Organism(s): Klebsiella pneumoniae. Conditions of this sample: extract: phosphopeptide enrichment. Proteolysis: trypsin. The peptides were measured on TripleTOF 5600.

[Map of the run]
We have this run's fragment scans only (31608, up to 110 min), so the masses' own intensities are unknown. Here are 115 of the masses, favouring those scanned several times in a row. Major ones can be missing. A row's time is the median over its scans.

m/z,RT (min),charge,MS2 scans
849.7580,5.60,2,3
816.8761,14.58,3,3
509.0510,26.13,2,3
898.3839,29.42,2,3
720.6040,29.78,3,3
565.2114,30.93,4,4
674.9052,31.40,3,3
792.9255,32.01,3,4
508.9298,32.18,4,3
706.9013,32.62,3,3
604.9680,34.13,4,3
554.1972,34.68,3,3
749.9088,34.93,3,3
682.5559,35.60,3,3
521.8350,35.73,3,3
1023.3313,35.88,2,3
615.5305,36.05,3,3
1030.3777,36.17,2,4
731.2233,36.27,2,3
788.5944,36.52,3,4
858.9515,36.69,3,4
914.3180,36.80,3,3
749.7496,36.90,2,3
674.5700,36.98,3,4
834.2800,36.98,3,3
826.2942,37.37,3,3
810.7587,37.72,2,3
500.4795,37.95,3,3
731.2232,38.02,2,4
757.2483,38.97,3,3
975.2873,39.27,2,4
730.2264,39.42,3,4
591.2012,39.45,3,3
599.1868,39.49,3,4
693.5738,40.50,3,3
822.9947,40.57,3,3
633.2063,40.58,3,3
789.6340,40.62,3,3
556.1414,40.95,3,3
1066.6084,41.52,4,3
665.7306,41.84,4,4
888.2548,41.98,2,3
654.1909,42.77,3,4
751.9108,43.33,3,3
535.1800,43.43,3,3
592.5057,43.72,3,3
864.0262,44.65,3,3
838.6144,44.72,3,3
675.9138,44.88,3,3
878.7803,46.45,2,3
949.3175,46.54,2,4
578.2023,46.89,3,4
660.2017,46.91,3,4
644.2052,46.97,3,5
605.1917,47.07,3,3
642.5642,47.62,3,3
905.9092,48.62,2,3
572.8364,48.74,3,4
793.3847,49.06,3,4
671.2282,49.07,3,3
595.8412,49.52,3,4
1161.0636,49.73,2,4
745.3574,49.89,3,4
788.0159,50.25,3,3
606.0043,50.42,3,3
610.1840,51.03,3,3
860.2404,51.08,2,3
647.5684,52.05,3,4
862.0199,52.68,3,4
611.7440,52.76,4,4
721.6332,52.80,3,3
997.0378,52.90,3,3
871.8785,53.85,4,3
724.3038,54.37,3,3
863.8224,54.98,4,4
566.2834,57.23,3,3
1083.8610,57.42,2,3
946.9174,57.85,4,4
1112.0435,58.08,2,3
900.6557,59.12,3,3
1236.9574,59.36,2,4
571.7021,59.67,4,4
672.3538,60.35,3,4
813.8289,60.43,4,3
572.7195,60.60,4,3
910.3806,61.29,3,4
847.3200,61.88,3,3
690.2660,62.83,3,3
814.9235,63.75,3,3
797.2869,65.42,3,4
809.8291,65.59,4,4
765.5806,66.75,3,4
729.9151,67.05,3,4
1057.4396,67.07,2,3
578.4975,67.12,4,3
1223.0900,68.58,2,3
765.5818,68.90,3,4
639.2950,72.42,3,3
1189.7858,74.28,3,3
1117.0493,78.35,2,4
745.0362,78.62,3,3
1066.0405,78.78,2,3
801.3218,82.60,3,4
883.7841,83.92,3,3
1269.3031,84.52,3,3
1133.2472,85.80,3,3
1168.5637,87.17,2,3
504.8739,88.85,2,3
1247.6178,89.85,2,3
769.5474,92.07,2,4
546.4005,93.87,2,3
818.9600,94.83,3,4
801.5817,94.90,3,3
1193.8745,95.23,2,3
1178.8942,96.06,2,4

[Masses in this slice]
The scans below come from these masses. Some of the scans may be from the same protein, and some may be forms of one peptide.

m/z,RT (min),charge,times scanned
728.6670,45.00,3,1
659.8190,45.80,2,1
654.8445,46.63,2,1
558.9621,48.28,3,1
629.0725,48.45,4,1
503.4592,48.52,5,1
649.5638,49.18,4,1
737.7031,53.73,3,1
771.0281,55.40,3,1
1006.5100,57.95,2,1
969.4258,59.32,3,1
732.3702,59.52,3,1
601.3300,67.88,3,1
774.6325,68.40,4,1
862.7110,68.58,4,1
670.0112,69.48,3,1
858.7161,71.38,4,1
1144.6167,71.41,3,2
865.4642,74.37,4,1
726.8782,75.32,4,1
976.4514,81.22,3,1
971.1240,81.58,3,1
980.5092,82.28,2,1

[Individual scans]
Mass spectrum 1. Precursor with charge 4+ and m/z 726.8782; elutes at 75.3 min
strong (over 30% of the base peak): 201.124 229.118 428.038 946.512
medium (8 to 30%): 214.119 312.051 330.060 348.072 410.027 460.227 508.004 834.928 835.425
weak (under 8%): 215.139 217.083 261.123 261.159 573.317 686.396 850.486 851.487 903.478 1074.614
Interpreted peaks: 460.227 y(4); 573.317 y(5); 686.396 y(6); 946.512 y(8); 1074.614 y(9); 229.118 b(2); 201.124 a(2); 217.083 int ES; 261.123 int PY; 261.159 int FI
Shortlist:
1) DLVVDM(ox)THFIESLEAIKPYIIGNNR at M+1	very likely
Source protein: Succinate dehydrogenase iron-sulfur subunit (frdB, A0A2X3FPA5)

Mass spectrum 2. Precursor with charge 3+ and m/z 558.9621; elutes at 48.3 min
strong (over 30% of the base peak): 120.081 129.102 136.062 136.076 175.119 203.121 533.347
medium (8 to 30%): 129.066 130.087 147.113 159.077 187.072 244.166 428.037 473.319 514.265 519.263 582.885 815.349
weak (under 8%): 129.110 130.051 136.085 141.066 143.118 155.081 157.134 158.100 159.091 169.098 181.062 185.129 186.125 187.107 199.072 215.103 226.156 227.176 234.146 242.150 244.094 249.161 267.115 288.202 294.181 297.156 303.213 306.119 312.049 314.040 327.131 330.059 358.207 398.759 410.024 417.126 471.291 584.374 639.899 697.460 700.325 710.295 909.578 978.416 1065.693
Interpreted peaks: 147.113 y(1); 244.166 y(2); 358.207 y(3); 471.291 y(4); 584.374 y(5); 697.460 y(6); 514.265 b(4); 700.325 b(6); 815.349 b(7); 978.416 b(8); 129.102 y(1)-H2O; 130.087 y(1)-NH3; 226.156 y(2)-H2O; 417.126 int N(deam)GED; 136.076 immonium Y
Shortlist:
1) RLEN(deam)GEDYLLINPK	very likely
Source protein: Glutathione transferase GstA (gstA, A0AAW8AAD1)

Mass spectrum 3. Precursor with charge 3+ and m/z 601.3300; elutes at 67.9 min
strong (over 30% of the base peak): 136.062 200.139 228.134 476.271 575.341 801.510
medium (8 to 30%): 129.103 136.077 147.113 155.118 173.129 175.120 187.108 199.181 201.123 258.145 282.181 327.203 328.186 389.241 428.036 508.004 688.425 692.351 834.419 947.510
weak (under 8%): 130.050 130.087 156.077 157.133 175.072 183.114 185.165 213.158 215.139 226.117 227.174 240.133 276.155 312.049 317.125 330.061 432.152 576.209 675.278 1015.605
Interpreted peaks: 147.113 y(1); 276.155 y(2); 389.241 y(3); 476.271 y(4); 575.341 y(5); 688.425 y(6); 801.510 y(7); 1015.605 y(9); 228.134 b(2); 327.203 b(3); 129.103 y(1)-H2O; 130.087 y(1)-NH3; 258.145 y(2)-H2O; 200.139 a(2); 173.129 int SL-CO; 183.114 int SL-H2O; 187.108 int VS; 199.181 int LL-CO; 201.123 int SL; 227.174 int LL; 328.186 int DVL
Shortlist:
1) NIVGSC(cam)GVDVLLVSLEK	near certain
Source protein: Universal stress protein (uspA_1, A0ABD7NHX6)

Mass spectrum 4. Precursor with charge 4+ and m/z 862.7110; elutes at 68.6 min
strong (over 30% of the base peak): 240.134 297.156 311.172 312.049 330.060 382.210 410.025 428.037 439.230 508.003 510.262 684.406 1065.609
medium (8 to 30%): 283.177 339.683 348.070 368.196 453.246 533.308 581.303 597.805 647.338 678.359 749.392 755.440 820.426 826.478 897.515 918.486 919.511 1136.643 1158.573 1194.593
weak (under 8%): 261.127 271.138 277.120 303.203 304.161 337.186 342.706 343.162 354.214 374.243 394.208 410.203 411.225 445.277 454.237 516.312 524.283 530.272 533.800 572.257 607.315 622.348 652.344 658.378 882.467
Interpreted peaks: 303.203 y(3); 374.243 y(4); 445.277 y(5); 516.312 y(6); 684.406 y(8); 342.706 y(8) 2+; 755.440 y(9); 826.478 y(10); 897.515 y(11); 1065.609 y(13); 533.308 y(13) 2+; 1136.643 y(14); 658.378 b(7); 240.134 int AAP; 271.138 int AQA; 297.156 int PAQ; 311.172 int AAPA; 368.196 int APAQ; 382.210 int PAAAA; 439.230 int PAQAA
Shortlist:
1) VSTGSLIM(ox)IFEVAGAAPAAAPAQAAAPAAAAPAAAAGVK	very likely
Source protein: Acetyltransferase component of pyruvate dehydrogenase complex (ETE62_02810, A0A483G2U4)

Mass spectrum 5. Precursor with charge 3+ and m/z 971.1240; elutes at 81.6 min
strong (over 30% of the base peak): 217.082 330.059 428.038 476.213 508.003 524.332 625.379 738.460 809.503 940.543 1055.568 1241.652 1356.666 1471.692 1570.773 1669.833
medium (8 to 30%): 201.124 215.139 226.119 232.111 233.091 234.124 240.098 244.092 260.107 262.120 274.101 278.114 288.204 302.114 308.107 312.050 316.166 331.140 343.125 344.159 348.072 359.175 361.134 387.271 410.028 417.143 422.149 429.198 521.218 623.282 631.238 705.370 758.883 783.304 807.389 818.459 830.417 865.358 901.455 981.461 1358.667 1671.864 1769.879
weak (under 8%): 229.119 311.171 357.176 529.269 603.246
Interpreted peaks: 288.204 y(2); 387.271 y(3); 524.332 y(4); 625.379 y(5); 738.460 y(6); 809.503 y(7); 940.543 y(8); 1055.568 y(9); 1241.652 y(10); 1356.666 y(11); 1471.692 y(12); 1570.773 y(13); 1669.833 y(14); 217.082 b(2); 274.101 b(3); 361.134 b(4); 343.125 b(4)-H2O; 215.139 int IT; 232.111 int C(cam)V-CO; 234.124 int NF-CO; 260.107 int C(cam)V; 262.120 int NF; 278.114 int YN; 302.114 int DW; 308.107 int FC(cam); 359.175 int C(cam)VV; 417.143 int DDW; 422.149 int NFC(cam); 429.198 int VVDD; 476.213 int PTYN; 521.218 int NFC(cam)V; 623.282 int PTYNF
Shortlist:
1) TDGSPTYNFC(cam)VVVDDWDMAITHVIR	very likely
Source protein: Glutamate--tRNA ligase (gltX, A6TC43)

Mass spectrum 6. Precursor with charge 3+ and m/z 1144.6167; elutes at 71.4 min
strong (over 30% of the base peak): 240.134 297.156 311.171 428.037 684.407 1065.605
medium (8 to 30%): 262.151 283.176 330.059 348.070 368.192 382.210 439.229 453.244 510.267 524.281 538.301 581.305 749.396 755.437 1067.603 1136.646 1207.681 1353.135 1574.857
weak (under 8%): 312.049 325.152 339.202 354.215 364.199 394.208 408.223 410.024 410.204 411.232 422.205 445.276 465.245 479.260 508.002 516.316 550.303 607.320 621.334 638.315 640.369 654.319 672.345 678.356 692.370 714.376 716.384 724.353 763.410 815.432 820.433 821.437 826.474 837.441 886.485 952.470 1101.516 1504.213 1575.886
Compared with scan 4, the neutral mass is about 15.99 Da lighter. The peaks in common include scan 4's y(5), y(6), y(8), y(9), y(10), y(13) and y(14).
Interpreted peaks: 445.276 y(5); 516.316 y(6); 684.407 y(8); 755.437 y(9); 826.474 y(10); 1065.605 y(13); 1136.646 y(14); 1207.681 y(15); 1574.857 y(19); 640.369 b(7)-H2O; 240.134 int AAP; 297.156 int PAQ; 311.171 int AAPA; 368.192 int APAQ; 382.210 int PAAAA; 408.223 int PAAAP; 439.229 int PAQAA; 479.260 int PAAAPA; 510.267 int PAQAAA
Shortlist:
1) VSTGSLIMIFEVAGAAPAAAPAQAAAPAAAAPAAAAGVK	toss-up
Source protein: Acetyltransferase component of pyruvate dehydrogenase complex (ETE62_02810, A0A483G2U4), if the peptide is right

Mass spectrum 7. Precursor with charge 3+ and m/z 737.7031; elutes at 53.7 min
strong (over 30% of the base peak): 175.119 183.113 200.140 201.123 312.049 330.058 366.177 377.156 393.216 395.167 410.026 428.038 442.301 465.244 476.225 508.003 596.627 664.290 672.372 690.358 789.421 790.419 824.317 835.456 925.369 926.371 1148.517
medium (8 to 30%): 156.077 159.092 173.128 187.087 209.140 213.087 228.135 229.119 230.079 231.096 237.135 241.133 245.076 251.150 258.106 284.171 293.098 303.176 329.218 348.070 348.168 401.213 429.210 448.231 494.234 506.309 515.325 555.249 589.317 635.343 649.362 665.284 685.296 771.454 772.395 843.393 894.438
Interpreted peaks: 393.216 y(3); 635.343 y(5); 835.456 y(7); 229.119 b(2); 366.177 b(3); 465.244 b(4); 790.419 b(7); 1148.517 b(11); 329.218 y(3)-CH4SO; 442.301 y(4)-CH4SO; 348.168 b(3)-H2O; 772.395 b(7)-H2O; 201.123 a(2); 228.135 int IGG
Shortlist:
1) EVHVPDIGGDEVEVTEIM(ox)VK	very likely
Source protein: Acetyltransferase component of pyruvate dehydrogenase complex (ETE62_02810, A0A483G2U4)

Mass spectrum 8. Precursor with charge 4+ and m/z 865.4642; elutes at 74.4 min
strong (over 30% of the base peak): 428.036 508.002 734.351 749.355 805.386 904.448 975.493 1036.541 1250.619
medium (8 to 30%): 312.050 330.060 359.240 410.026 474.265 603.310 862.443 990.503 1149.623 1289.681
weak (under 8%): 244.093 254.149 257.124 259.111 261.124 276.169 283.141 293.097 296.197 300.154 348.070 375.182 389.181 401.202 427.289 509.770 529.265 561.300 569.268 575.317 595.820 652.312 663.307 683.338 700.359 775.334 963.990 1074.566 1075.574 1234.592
Interpreted peaks: 652.312 y(5); 749.355 y(6); 375.182 y(6) 2+; 862.443 y(7); 990.503 y(8); 1250.619 y(10); 427.289 b(4); 1036.541 b(10); 1149.623 b(11); 575.317 b(11) 2+; 904.448 y(15)-NH3 2+; 296.197 b(3)-H2O; 509.770 b(10)-H2O 2+; 1289.681 b(13)-H2O; 261.124 int PY; 276.169 int FK; 283.141 int PGQ; 300.154 int ALD; 389.181 int PYQ; 401.202 int TALD
Shortlist:
1) VTLLVGHDSNIASLLTALDFKPYQLPGQYER	very likely
Source protein: Bifunctional glucose-1-phosphatase/inositol phosphatase (ETE62_09140, A0A483FSC8)
Probably mixed in: ASGGNSILSELSNEC(cam)VAVAMEDALR, 3+, precursor 865.08. Ions: 359.240 y(3); 474.265 y(4); 603.310 y(5); 700.359 b(8); 734.351 y(6); 805.386 y(7); 975.493 y(9); 1074.566 y(10); 1234.592 y(11)

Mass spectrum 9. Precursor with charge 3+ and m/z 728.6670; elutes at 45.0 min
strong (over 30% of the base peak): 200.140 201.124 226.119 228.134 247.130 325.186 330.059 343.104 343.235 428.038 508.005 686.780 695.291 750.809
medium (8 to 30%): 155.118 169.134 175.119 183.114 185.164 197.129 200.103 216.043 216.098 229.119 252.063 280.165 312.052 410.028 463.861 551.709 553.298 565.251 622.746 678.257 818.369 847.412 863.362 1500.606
Interpreted peaks: 247.130 y(2); 343.104 b(2); 551.709 b(9) 2+; 622.746 b(11) 2+; 686.780 b(12) 2+; 1500.606 b(13); 750.809 b(13) 2+; 863.362 b(15) 2+; 229.119 y(2)-H2O; 678.257 b(12)-NH3 2+; 325.186 int PQV; 553.298 int PQVLD; 216.043 immonium Y(ph)
Shortlist:
1) VY(ph)AGNEHNHAAQQPQVLDI	very likely
Source protein: Large ribosomal subunit protein uL13 (rplM, A6TEN9)

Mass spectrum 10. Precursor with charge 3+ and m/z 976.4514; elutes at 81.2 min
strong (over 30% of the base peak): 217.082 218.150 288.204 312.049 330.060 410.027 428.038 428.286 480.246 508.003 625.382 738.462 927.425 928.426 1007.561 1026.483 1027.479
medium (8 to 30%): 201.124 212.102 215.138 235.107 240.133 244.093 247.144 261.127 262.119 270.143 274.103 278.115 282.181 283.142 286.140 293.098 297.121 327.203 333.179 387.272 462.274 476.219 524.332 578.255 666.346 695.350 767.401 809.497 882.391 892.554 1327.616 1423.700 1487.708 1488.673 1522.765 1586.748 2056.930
Relative to scan 5, the neutral mass is about 15.98 Da heavier. The peaks in common include that scan's b(2), b(3), y(2), y(3), y(4), y(5), y(6) and y(7). Shifted by that mass: scan 5's y(13) to 1586.748.
Interpreted peaks: 288.204 y(2); 387.272 y(3); 524.332 y(4); 625.382 y(5); 738.462 y(6); 809.497 y(7); 1487.708 y(12); 1586.748 y(13); 1327.616 y(22) 2+; 217.082 b(2); 274.103 b(3); 1007.561 y(9)-CH4SO; 1423.700 y(12)-CH4SO; 1522.765 y(13)-CH4SO; 286.140 int SPT
Shortlist:
1) TDGSPTYNFC(cam)VVVDDWDM(ox)AITHVIR	very likely
Source protein: Glutamate--tRNA ligase (gltX, A6TC43)
Probably mixed in: GVLGYTEDDVVSTDFNGEVC(cam)TSVFDAK, 3+, precursor 975.45. Ions: 218.150 y(2); 327.203 b(4); 333.179 y(3); 480.246 y(4); 666.346 y(6); 927.425 y(8)

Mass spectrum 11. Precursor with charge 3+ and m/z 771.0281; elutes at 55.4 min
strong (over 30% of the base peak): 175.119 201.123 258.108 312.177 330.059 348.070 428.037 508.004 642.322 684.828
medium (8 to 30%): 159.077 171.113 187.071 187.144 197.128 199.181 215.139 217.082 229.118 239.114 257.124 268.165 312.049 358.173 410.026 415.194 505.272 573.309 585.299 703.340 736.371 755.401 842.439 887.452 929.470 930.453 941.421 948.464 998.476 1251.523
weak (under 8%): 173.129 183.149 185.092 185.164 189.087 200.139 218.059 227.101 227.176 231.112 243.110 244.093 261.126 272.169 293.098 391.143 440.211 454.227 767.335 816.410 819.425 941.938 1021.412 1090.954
Interpreted peaks: 257.124 y(2); 358.173 y(3); 415.194 y(4); 585.299 y(6); 642.322 y(7); 755.401 y(8); 842.439 y(9); 929.470 y(10); 215.139 b(2); 1021.412 b(10); 239.114 y(2)-H2O; 197.128 b(2)-H2O; 268.165 b(3)-H2O; 454.227 b(5)-H2O; 1251.523 b(12)-H2O; 187.144 a(2); 243.110 int QGG; 258.108 int AGE
Shortlist:
1) LTAGEM(ox)QGGC(cam)FTISSIGGLGTTH	very likely
Source protein: Acetyltransferase component of pyruvate dehydrogenase complex (ETE62_02810, A0A483G2U4)

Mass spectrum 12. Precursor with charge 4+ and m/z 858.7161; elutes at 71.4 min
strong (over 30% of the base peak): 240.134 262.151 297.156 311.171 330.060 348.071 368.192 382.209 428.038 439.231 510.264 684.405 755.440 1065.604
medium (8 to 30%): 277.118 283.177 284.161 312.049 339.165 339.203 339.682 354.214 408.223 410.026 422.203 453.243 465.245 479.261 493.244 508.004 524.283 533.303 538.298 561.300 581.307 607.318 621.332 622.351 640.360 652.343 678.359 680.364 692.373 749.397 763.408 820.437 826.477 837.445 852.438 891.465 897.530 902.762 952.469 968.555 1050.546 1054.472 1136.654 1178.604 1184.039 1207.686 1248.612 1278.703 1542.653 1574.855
Against scan 4, this peptide measures about 15.98 Da lighter. Recurring here: scan 4's y(8), y(9), y(10), y(11), y(13), y(13) 2+ and y(14).
Interpreted peaks: 684.405 y(8); 755.440 y(9); 826.477 y(10); 897.530 y(11); 968.555 y(12); 1065.604 y(13); 533.303 y(13) 2+; 1136.654 y(14); 1207.686 y(15); 1278.703 y(16); 1574.855 y(19); 1178.604 b(11); 640.360 b(7)-H2O; 240.134 int AAP; 297.156 int PAQ; 311.171 int AAPA; 368.192 int APAQ; 382.209 int PAAAA; 408.223 int PAAAP; 439.231 int PAQAA; 479.261 int PAAAPA; 510.264 int PAQAAA
Shortlist:
1) VSTGSLIMIFEVAGAAPAAAPAQAAAPAAAAPAAAAGVK	very likely
Source protein: Acetyltransferase component of pyruvate dehydrogenase complex (ETE62_02810, A0A483G2U4)

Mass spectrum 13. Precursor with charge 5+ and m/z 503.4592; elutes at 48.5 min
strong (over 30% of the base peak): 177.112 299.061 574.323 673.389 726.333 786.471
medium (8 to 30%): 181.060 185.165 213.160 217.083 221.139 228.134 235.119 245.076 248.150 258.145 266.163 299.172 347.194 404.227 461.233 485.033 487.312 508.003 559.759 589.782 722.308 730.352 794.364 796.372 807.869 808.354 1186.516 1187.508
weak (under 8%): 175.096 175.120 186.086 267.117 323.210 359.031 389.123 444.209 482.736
Interpreted peaks: 347.194 y(3); 461.233 y(4); 574.323 y(5); 673.389 y(6); 786.471 y(7); 266.163 b(2); 730.352 b(6); 482.736 b(8) 2+; 589.782 b(10) 2+; 726.333 b(13) 2+; 807.869 b(14) 2+; 258.145 y(2)-H2O; 444.209 y(4)-NH3; 248.150 b(2)-H2O; 185.165 int IV-CO; 186.086 int NA; 213.160 int IV; 217.083 int DT; 228.134 int LN; 235.119 int PH; 299.172 int LNA
Shortlist:
1) HKAEYTPHVDTGDYIIVLNAEK	near certain
Source protein: Large ribosomal subunit protein uL13 (rplM, A6TEN9)

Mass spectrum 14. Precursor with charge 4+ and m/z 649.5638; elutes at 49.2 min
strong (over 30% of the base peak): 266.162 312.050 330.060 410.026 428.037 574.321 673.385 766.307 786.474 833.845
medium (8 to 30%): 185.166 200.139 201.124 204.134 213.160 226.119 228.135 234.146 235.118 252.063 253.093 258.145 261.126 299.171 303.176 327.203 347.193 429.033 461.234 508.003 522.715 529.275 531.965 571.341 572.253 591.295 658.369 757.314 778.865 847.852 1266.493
Interpreted peaks: 347.193 y(3); 461.234 y(4); 574.321 y(5); 673.385 y(6); 786.474 y(7); 266.162 b(2); 522.715 b(8) 2+; 572.253 b(9) 2+; 766.307 b(13) 2+; 847.852 b(14) 2+; 258.145 y(2)-H2O; 757.314 b(13)-H2O 2+; 185.166 int IV-CO; 200.139 int KA; 213.160 int IV; 228.135 int LN; 235.118 int PH; 299.171 int LNA; 327.203 int VLN
Shortlist:
1) HKAEY(ph)TPHVDTGDYIIVLNAEK at M+2	very likely
2) HKAEYT(ph)PHVDTGDYIIVLNAEK at M+2	long shot
The peaks do not settle the modification site.
Source protein: Large ribosomal subunit protein uL13 (rplM, A6TEN9)

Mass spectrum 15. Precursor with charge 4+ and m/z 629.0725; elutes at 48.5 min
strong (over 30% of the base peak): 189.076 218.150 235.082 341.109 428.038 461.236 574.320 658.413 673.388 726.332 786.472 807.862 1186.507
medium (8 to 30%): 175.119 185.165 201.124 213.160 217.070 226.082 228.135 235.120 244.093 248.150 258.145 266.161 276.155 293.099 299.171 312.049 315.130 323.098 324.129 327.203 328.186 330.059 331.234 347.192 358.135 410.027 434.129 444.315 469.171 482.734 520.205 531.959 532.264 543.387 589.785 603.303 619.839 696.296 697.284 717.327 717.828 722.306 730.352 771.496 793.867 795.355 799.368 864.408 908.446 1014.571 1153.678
The same neutral mass as scan 13, in a different charge state and at about the same time. The peaks in common include scan 13's b(10) 2+, b(13) 2+, b(14) 2+, y(3), y(4), y(5), y(6) and y(7).
Interpreted peaks: 276.155 y(2); 347.192 y(3); 461.236 y(4); 574.320 y(5); 673.388 y(6); 786.472 y(7); 266.161 b(2); 730.352 b(6); 482.734 b(8) 2+; 532.264 b(9) 2+; 589.785 b(10) 2+; 726.332 b(13) 2+; 807.862 b(14) 2+; 864.408 b(15) 2+; 258.145 y(2)-H2O; 248.150 b(2)-H2O; 717.327 b(13)-H2O 2+; 185.165 int IV-CO; 213.160 int IV; 228.135 int LN; 235.120 int PH; 299.171 int LNA; 315.130 int NAE; 327.203 int VLN; 717.828 b(13)-H2O 2+ M+1
Shortlist:
1) HKAEYTPHVDTGDYIIVLNAEK	near certain
Source protein: Large ribosomal subunit protein uL13 (rplM, A6TEN9)

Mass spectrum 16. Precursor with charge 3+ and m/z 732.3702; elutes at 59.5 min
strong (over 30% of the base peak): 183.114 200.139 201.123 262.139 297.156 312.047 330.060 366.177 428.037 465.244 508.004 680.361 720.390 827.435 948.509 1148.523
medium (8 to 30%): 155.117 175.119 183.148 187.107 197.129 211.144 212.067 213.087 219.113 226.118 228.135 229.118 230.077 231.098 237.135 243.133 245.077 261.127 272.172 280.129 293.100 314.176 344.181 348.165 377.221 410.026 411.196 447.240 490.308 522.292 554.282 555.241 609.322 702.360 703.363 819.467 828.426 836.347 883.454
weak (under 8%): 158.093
Relative to scan 7, this peptide measures about 16.00 Da lighter. Shared peaks include scan 7's b(2), b(3), b(4) and b(11). Moved by the same mass: that scan's y(3) to 377.221, y(7) to 819.467.
Interpreted peaks: 377.221 y(3); 490.308 y(4); 720.390 y(6); 819.467 y(7); 948.509 y(8); 229.118 b(2); 366.177 b(3); 465.244 b(4); 1148.523 b(11); 703.363 y(6)-NH3; 348.165 b(3)-H2O; 447.240 b(4)-H2O; 201.123 a(2); 228.135 int IGG; 230.077 int GGD; 344.181 int TEI; 555.241 int PDIGGD
Shortlist:
1) EVHVPDIGGDEVEVTEIMVK	very likely
Source protein: Acetyltransferase component of pyruvate dehydrogenase complex (ETE62_02810, A0A483G2U4)

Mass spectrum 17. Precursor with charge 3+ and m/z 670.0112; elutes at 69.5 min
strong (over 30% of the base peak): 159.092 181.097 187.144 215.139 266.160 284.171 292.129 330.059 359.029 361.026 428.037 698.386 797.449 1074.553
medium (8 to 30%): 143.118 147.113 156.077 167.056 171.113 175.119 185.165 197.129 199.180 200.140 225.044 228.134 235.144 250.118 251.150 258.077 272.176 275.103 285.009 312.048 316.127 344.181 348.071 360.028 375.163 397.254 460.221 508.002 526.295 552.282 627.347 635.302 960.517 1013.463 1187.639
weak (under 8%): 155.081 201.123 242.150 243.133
Interpreted peaks: 147.113 y(1); 284.171 y(2); 397.254 y(3); 526.295 y(4); 627.347 y(5); 698.386 y(6); 797.449 y(7); 960.517 y(8); 1074.553 y(9); 1187.639 y(10); 292.129 b(2); 635.302 b(5); 266.160 y(2)-H2O; 275.103 b(2)-NH3; 375.163 b(3)-H2O; 344.181 int TLE; 159.092 immonium W
Shortlist:
1) YQTLEWLNYVATELHK	near certain
Source protein: Glutathione transferase GstA (gstA, A0AAW8AAD1)

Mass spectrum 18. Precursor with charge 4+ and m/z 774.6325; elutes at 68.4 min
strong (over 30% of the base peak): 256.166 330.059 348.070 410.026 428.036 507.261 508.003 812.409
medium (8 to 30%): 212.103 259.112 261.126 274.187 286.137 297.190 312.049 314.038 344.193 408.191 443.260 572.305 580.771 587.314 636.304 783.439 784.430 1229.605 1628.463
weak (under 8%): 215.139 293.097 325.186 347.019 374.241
Interpreted peaks: 408.191 y(4); 507.261 y(5); 636.304 y(6); 256.166 b(3); 1229.605 b(23) 2+; 344.193 y(4)-CH4SO; 443.260 y(5)-CH4SO; 572.305 y(6)-CH4SO
Shortlist:
1) LAAISDWTAENVHHAIQATADELEVGM(ox)GK at M+2	toss-up
Source protein: Glutamate--tRNA ligase (gltX, A6TC43), if the peptide is right

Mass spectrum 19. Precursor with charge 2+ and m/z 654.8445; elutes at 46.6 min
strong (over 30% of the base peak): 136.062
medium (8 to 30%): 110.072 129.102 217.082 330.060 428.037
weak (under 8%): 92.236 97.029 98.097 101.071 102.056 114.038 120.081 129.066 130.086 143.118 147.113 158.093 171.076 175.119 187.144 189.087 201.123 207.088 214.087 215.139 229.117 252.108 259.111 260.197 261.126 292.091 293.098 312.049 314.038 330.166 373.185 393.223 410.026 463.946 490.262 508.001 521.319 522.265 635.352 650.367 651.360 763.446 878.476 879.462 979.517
Interpreted peaks: 147.113 y(1); 521.319 y(4); 650.367 y(5); 763.446 y(6); 878.476 y(7); 979.517 y(8); 490.262 y(8) 2+; 217.082 b(2); 330.166 b(3); 129.102 y(1)-H2O; 130.086 y(1)-NH3; 189.087 a(2); 102.056 immonium E; 120.081 immonium F
Shortlist:
1) TDITDLEAFRK	near certain
Source protein: Acetyltransferase component of pyruvate dehydrogenase complex (ETE62_02810, A0A483G2U4)

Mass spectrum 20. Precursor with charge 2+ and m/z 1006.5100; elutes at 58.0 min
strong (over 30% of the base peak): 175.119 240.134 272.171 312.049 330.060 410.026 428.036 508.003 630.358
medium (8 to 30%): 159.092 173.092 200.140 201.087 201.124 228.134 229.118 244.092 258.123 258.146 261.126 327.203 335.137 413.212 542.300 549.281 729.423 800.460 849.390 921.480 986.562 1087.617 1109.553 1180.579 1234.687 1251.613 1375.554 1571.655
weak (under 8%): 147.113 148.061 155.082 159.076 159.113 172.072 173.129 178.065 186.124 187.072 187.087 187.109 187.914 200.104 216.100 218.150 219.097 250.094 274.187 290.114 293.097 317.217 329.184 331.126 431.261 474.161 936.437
Interpreted peaks: 147.113 y(1); 218.150 y(2); 317.217 y(3); 431.261 y(4); 630.358 y(6); 729.423 y(7); 800.460 y(8); 986.562 y(10); 1087.617 y(11); 1234.687 y(12); 172.072 b(2); 335.137 b(3); 200.140 y(2)-H2O; 201.124 y(2)-NH3; 542.300 y(5)-NH3
Shortlist:
1) NGYQDSLFTSVAVAQNVAK	near certain
Source protein: Bifunctional glucose-1-phosphatase/inositol phosphatase (ETE62_09140, A0A483FSC8)
Probably mixed in: NIVLC(cam)C(cam)AAGMSTSMLVQR, 2+, precursor 1005.98. Ions: 175.119 y(1); 228.134 b(2); 327.203 b(3); 921.480 y(8); 1109.553 y(10); 1180.579 y(11); 1251.613 y(12)

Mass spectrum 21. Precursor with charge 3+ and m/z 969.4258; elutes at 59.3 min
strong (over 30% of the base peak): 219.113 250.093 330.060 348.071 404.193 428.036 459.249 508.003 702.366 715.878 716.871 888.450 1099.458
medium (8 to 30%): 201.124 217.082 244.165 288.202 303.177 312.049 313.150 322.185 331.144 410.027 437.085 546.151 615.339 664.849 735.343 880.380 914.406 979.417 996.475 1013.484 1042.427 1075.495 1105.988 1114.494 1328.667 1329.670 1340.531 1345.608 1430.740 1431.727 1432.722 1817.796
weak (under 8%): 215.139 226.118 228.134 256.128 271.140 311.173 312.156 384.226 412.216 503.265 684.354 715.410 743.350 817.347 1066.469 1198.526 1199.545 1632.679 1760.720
Interpreted peaks: 244.165 y(2); 404.193 y(3); 503.265 y(4); 1042.427 y(8); 1099.458 y(9); 1198.526 y(10); 1345.608 y(11); 331.144 b(3); 743.350 b(7); 914.406 b(9); 1013.484 b(10); 1199.545 b(11); 996.475 b(10)-NH3
Shortlist:
1) MAQLNGQNGVWTC(cam)TFVGYC(cam)SEVC(cam)PK	very likely
Source protein: Succinate dehydrogenase iron-sulfur subunit (frdB, A0A2X3FPA5)

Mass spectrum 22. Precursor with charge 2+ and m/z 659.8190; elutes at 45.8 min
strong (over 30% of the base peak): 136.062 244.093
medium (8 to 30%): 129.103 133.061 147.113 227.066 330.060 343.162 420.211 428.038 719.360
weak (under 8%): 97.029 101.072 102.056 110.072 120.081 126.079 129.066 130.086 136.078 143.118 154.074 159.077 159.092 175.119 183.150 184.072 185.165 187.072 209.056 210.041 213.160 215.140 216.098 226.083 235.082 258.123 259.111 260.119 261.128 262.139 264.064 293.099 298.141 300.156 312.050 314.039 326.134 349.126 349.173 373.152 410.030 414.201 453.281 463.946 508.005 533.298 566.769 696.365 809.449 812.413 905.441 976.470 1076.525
Interpreted peaks: 147.113 y(1); 262.139 y(2); 349.173 y(3); 420.211 y(4); 533.298 y(5); 719.360 y(7); 905.441 y(8); 976.470 y(9); 244.093 b(2); 343.162 b(3); 414.201 b(4); 129.103 y(1)-H2O; 130.086 y(1)-NH3; 226.083 b(2)-H2O; 227.066 b(2)-NH3; 326.134 b(3)-NH3; 216.098 a(2); 300.156 int GEI; 373.152 int WGE; 101.072 immonium Q; 102.056 immonium E; 159.092 immonium W
Shortlist:
1) DQVAWGEIASDK	near certain
Source protein: Bifunctional glucose-1-phosphatase/inositol phosphatase (ETE62_09140, A0A483FSC8)

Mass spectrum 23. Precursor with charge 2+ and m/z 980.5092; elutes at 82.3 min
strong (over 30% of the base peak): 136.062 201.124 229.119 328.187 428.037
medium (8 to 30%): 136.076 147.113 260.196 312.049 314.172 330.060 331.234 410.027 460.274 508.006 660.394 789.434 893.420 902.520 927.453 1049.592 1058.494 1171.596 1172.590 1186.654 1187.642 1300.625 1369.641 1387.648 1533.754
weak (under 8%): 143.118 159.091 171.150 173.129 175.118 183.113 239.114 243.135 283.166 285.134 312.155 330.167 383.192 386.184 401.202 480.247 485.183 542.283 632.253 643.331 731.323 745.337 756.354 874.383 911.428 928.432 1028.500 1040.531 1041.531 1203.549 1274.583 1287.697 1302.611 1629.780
Interpreted peaks: 147.113 y(1); 260.196 y(2); 331.234 y(3); 460.274 y(4); 660.394 y(6); 789.434 y(7); 902.520 y(8); 1049.592 y(9); 1186.654 y(10); 1287.697 y(11); 1533.754 y(13); 229.119 b(2); 328.187 b(3); 542.283 b(5); 911.428 b(8); 1058.494 b(9); 1171.596 b(10); 1300.625 b(11); 1387.648 b(12); 1629.780 b(14); 756.354 b(7)-H2O; 893.420 b(8)-H2O; 1369.641 b(12)-H2O; 201.124 a(2); 239.114 int TH; 243.135 int IE; 285.134 int HF; 312.155 int IES-H2O; 314.172 int VVD; 330.167 int IES; 386.184 int THF; 401.202 int SLEA; 485.183 int DMTH; 1172.590 b(10) M+1
Shortlist:
1) DLVVDMTHFIESLEAIK	near certain
Source protein: Succinate dehydrogenase iron-sulfur subunit (frdB, A0A2X3FPA5)

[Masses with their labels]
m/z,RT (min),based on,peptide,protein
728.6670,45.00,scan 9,VY(ph)AGNEHNHAAQQPQVLDI,rplM
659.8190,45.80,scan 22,DQVAWGEIASDK,Bifunctional glucose-1-phosphatase/inositol phosphatase (A0A483FSC8)
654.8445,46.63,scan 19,TDITDLEAFRK,Acetyltransferase component of pyruvate dehydrogenase complex (A0A483G2U4)
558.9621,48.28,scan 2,RLEN(deam)GEDYLLINPK,gstA
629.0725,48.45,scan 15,HKAEYTPHVDTGDYIIVLNAEK,rplM
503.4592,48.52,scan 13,HKAEYTPHVDTGDYIIVLNAEK,rplM
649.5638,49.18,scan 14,HKAEY(ph)TPHVDTGDYIIVLNAEK at M+2 (site uncertain),rplM
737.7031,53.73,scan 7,EVHVPDIGGDEVEVTEIM(ox)VK,Acetyltransferase component of pyruvate dehydrogenase complex (A0A483G2U4)
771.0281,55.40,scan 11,LTAGEM(ox)QGGC(cam)FTISSIGGLGTTH,Acetyltransferase component of pyruvate dehydrogenase complex (A0A483G2U4)
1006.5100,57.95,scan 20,NGYQDSLFTSVAVAQNVAK,Bifunctional glucose-1-phosphatase/inositol phosphatase (A0A483FSC8)
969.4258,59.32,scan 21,MAQLNGQNGVWTC(cam)TFVGYC(cam)SEVC(cam)PK,frdB
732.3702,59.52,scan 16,EVHVPDIGGDEVEVTEIMVK,Acetyltransferase component of pyruvate dehydrogenase complex (A0A483G2U4)
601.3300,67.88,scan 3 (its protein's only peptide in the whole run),NIVGSC(cam)GVDVLLVSLEK,Universal stress protein (A0ABD7NHX6) (rests on one peptide)
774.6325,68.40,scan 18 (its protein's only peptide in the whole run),LAAISDWTAENVHHAIQATADELEVGM(ox)GK at M+2 (uncertain),"gltX, if the peptide is right (rests on one peptide)"
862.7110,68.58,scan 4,VSTGSLIM(ox)IFEVAGAAPAAAPAQAAAPAAAAPAAAAGVK,Acetyltransferase component of pyruvate dehydrogenase complex (A0A483G2U4)
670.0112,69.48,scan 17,YQTLEWLNYVATELHK,gstA
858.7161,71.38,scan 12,VSTGSLIMIFEVAGAAPAAAPAQAAAPAAAAPAAAAGVK,Acetyltransferase component of pyruvate dehydrogenase complex (A0A483G2U4)
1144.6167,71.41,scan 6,VSTGSLIMIFEVAGAAPAAAPAQAAAPAAAAPAAAAGVK (uncertain),"Acetyltransferase component of pyruvate dehydrogenase complex (A0A483G2U4), if the peptide is right"
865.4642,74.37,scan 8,VTLLVGHDSNIASLLTALDFKPYQLPGQYER,Bifunctional glucose-1-phosphatase/inositol phosphatase (A0A483FSC8)
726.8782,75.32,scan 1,DLVVDM(ox)THFIESLEAIKPYIIGNNR at M+1,frdB
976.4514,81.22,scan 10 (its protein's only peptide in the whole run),TDGSPTYNFC(cam)VVVDDWDM(ox)AITHVIR,gltX (rests on one peptide)
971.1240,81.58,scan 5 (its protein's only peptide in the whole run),TDGSPTYNFC(cam)VVVDDWDMAITHVIR,gltX (rests on one peptide)
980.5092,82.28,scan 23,DLVVDMTHFIESLEAIK,frdB

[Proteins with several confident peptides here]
- Scans 1, 21 and 23: 3 peptides of Succinate dehydrogenase iron-sulfur subunit (frdB, A0A2X3FPA5). These scans cover residues 102-126 and 193-217 of its 249 residues.
- Scans 2 and 17: 2 peptides of Glutathione transferase GstA (gstA, A0AAW8AAD1). These scans cover residues 36-49 and 92-107 of its 201 residues.
- Scans 4, 7, 11, 12, 16 and 19: 4 peptides of Acetyltransferase component of pyruvate dehydrogenase complex (ETE62_02810, A0A483G2U4). These scans cover residues 108-127, 169-207, 434-444 and 540-562 of its 632 residues. Scan 6 may belong here too.
- Scans 8, 20 and 22: 3 peptides of Bifunctional glucose-1-phosphatase/inositol phosphatase (ETE62_09140, A0A483FSC8). These scans cover residues 248-259, 269-287 and 307-337 of its 415 residues.
- Scans 9, 13, 14 and 15: 2 peptides of Large ribosomal subunit protein uL13 (rplM, A6TEN9). These scans cover residues 40-61 and 124-142 of its 142 residues.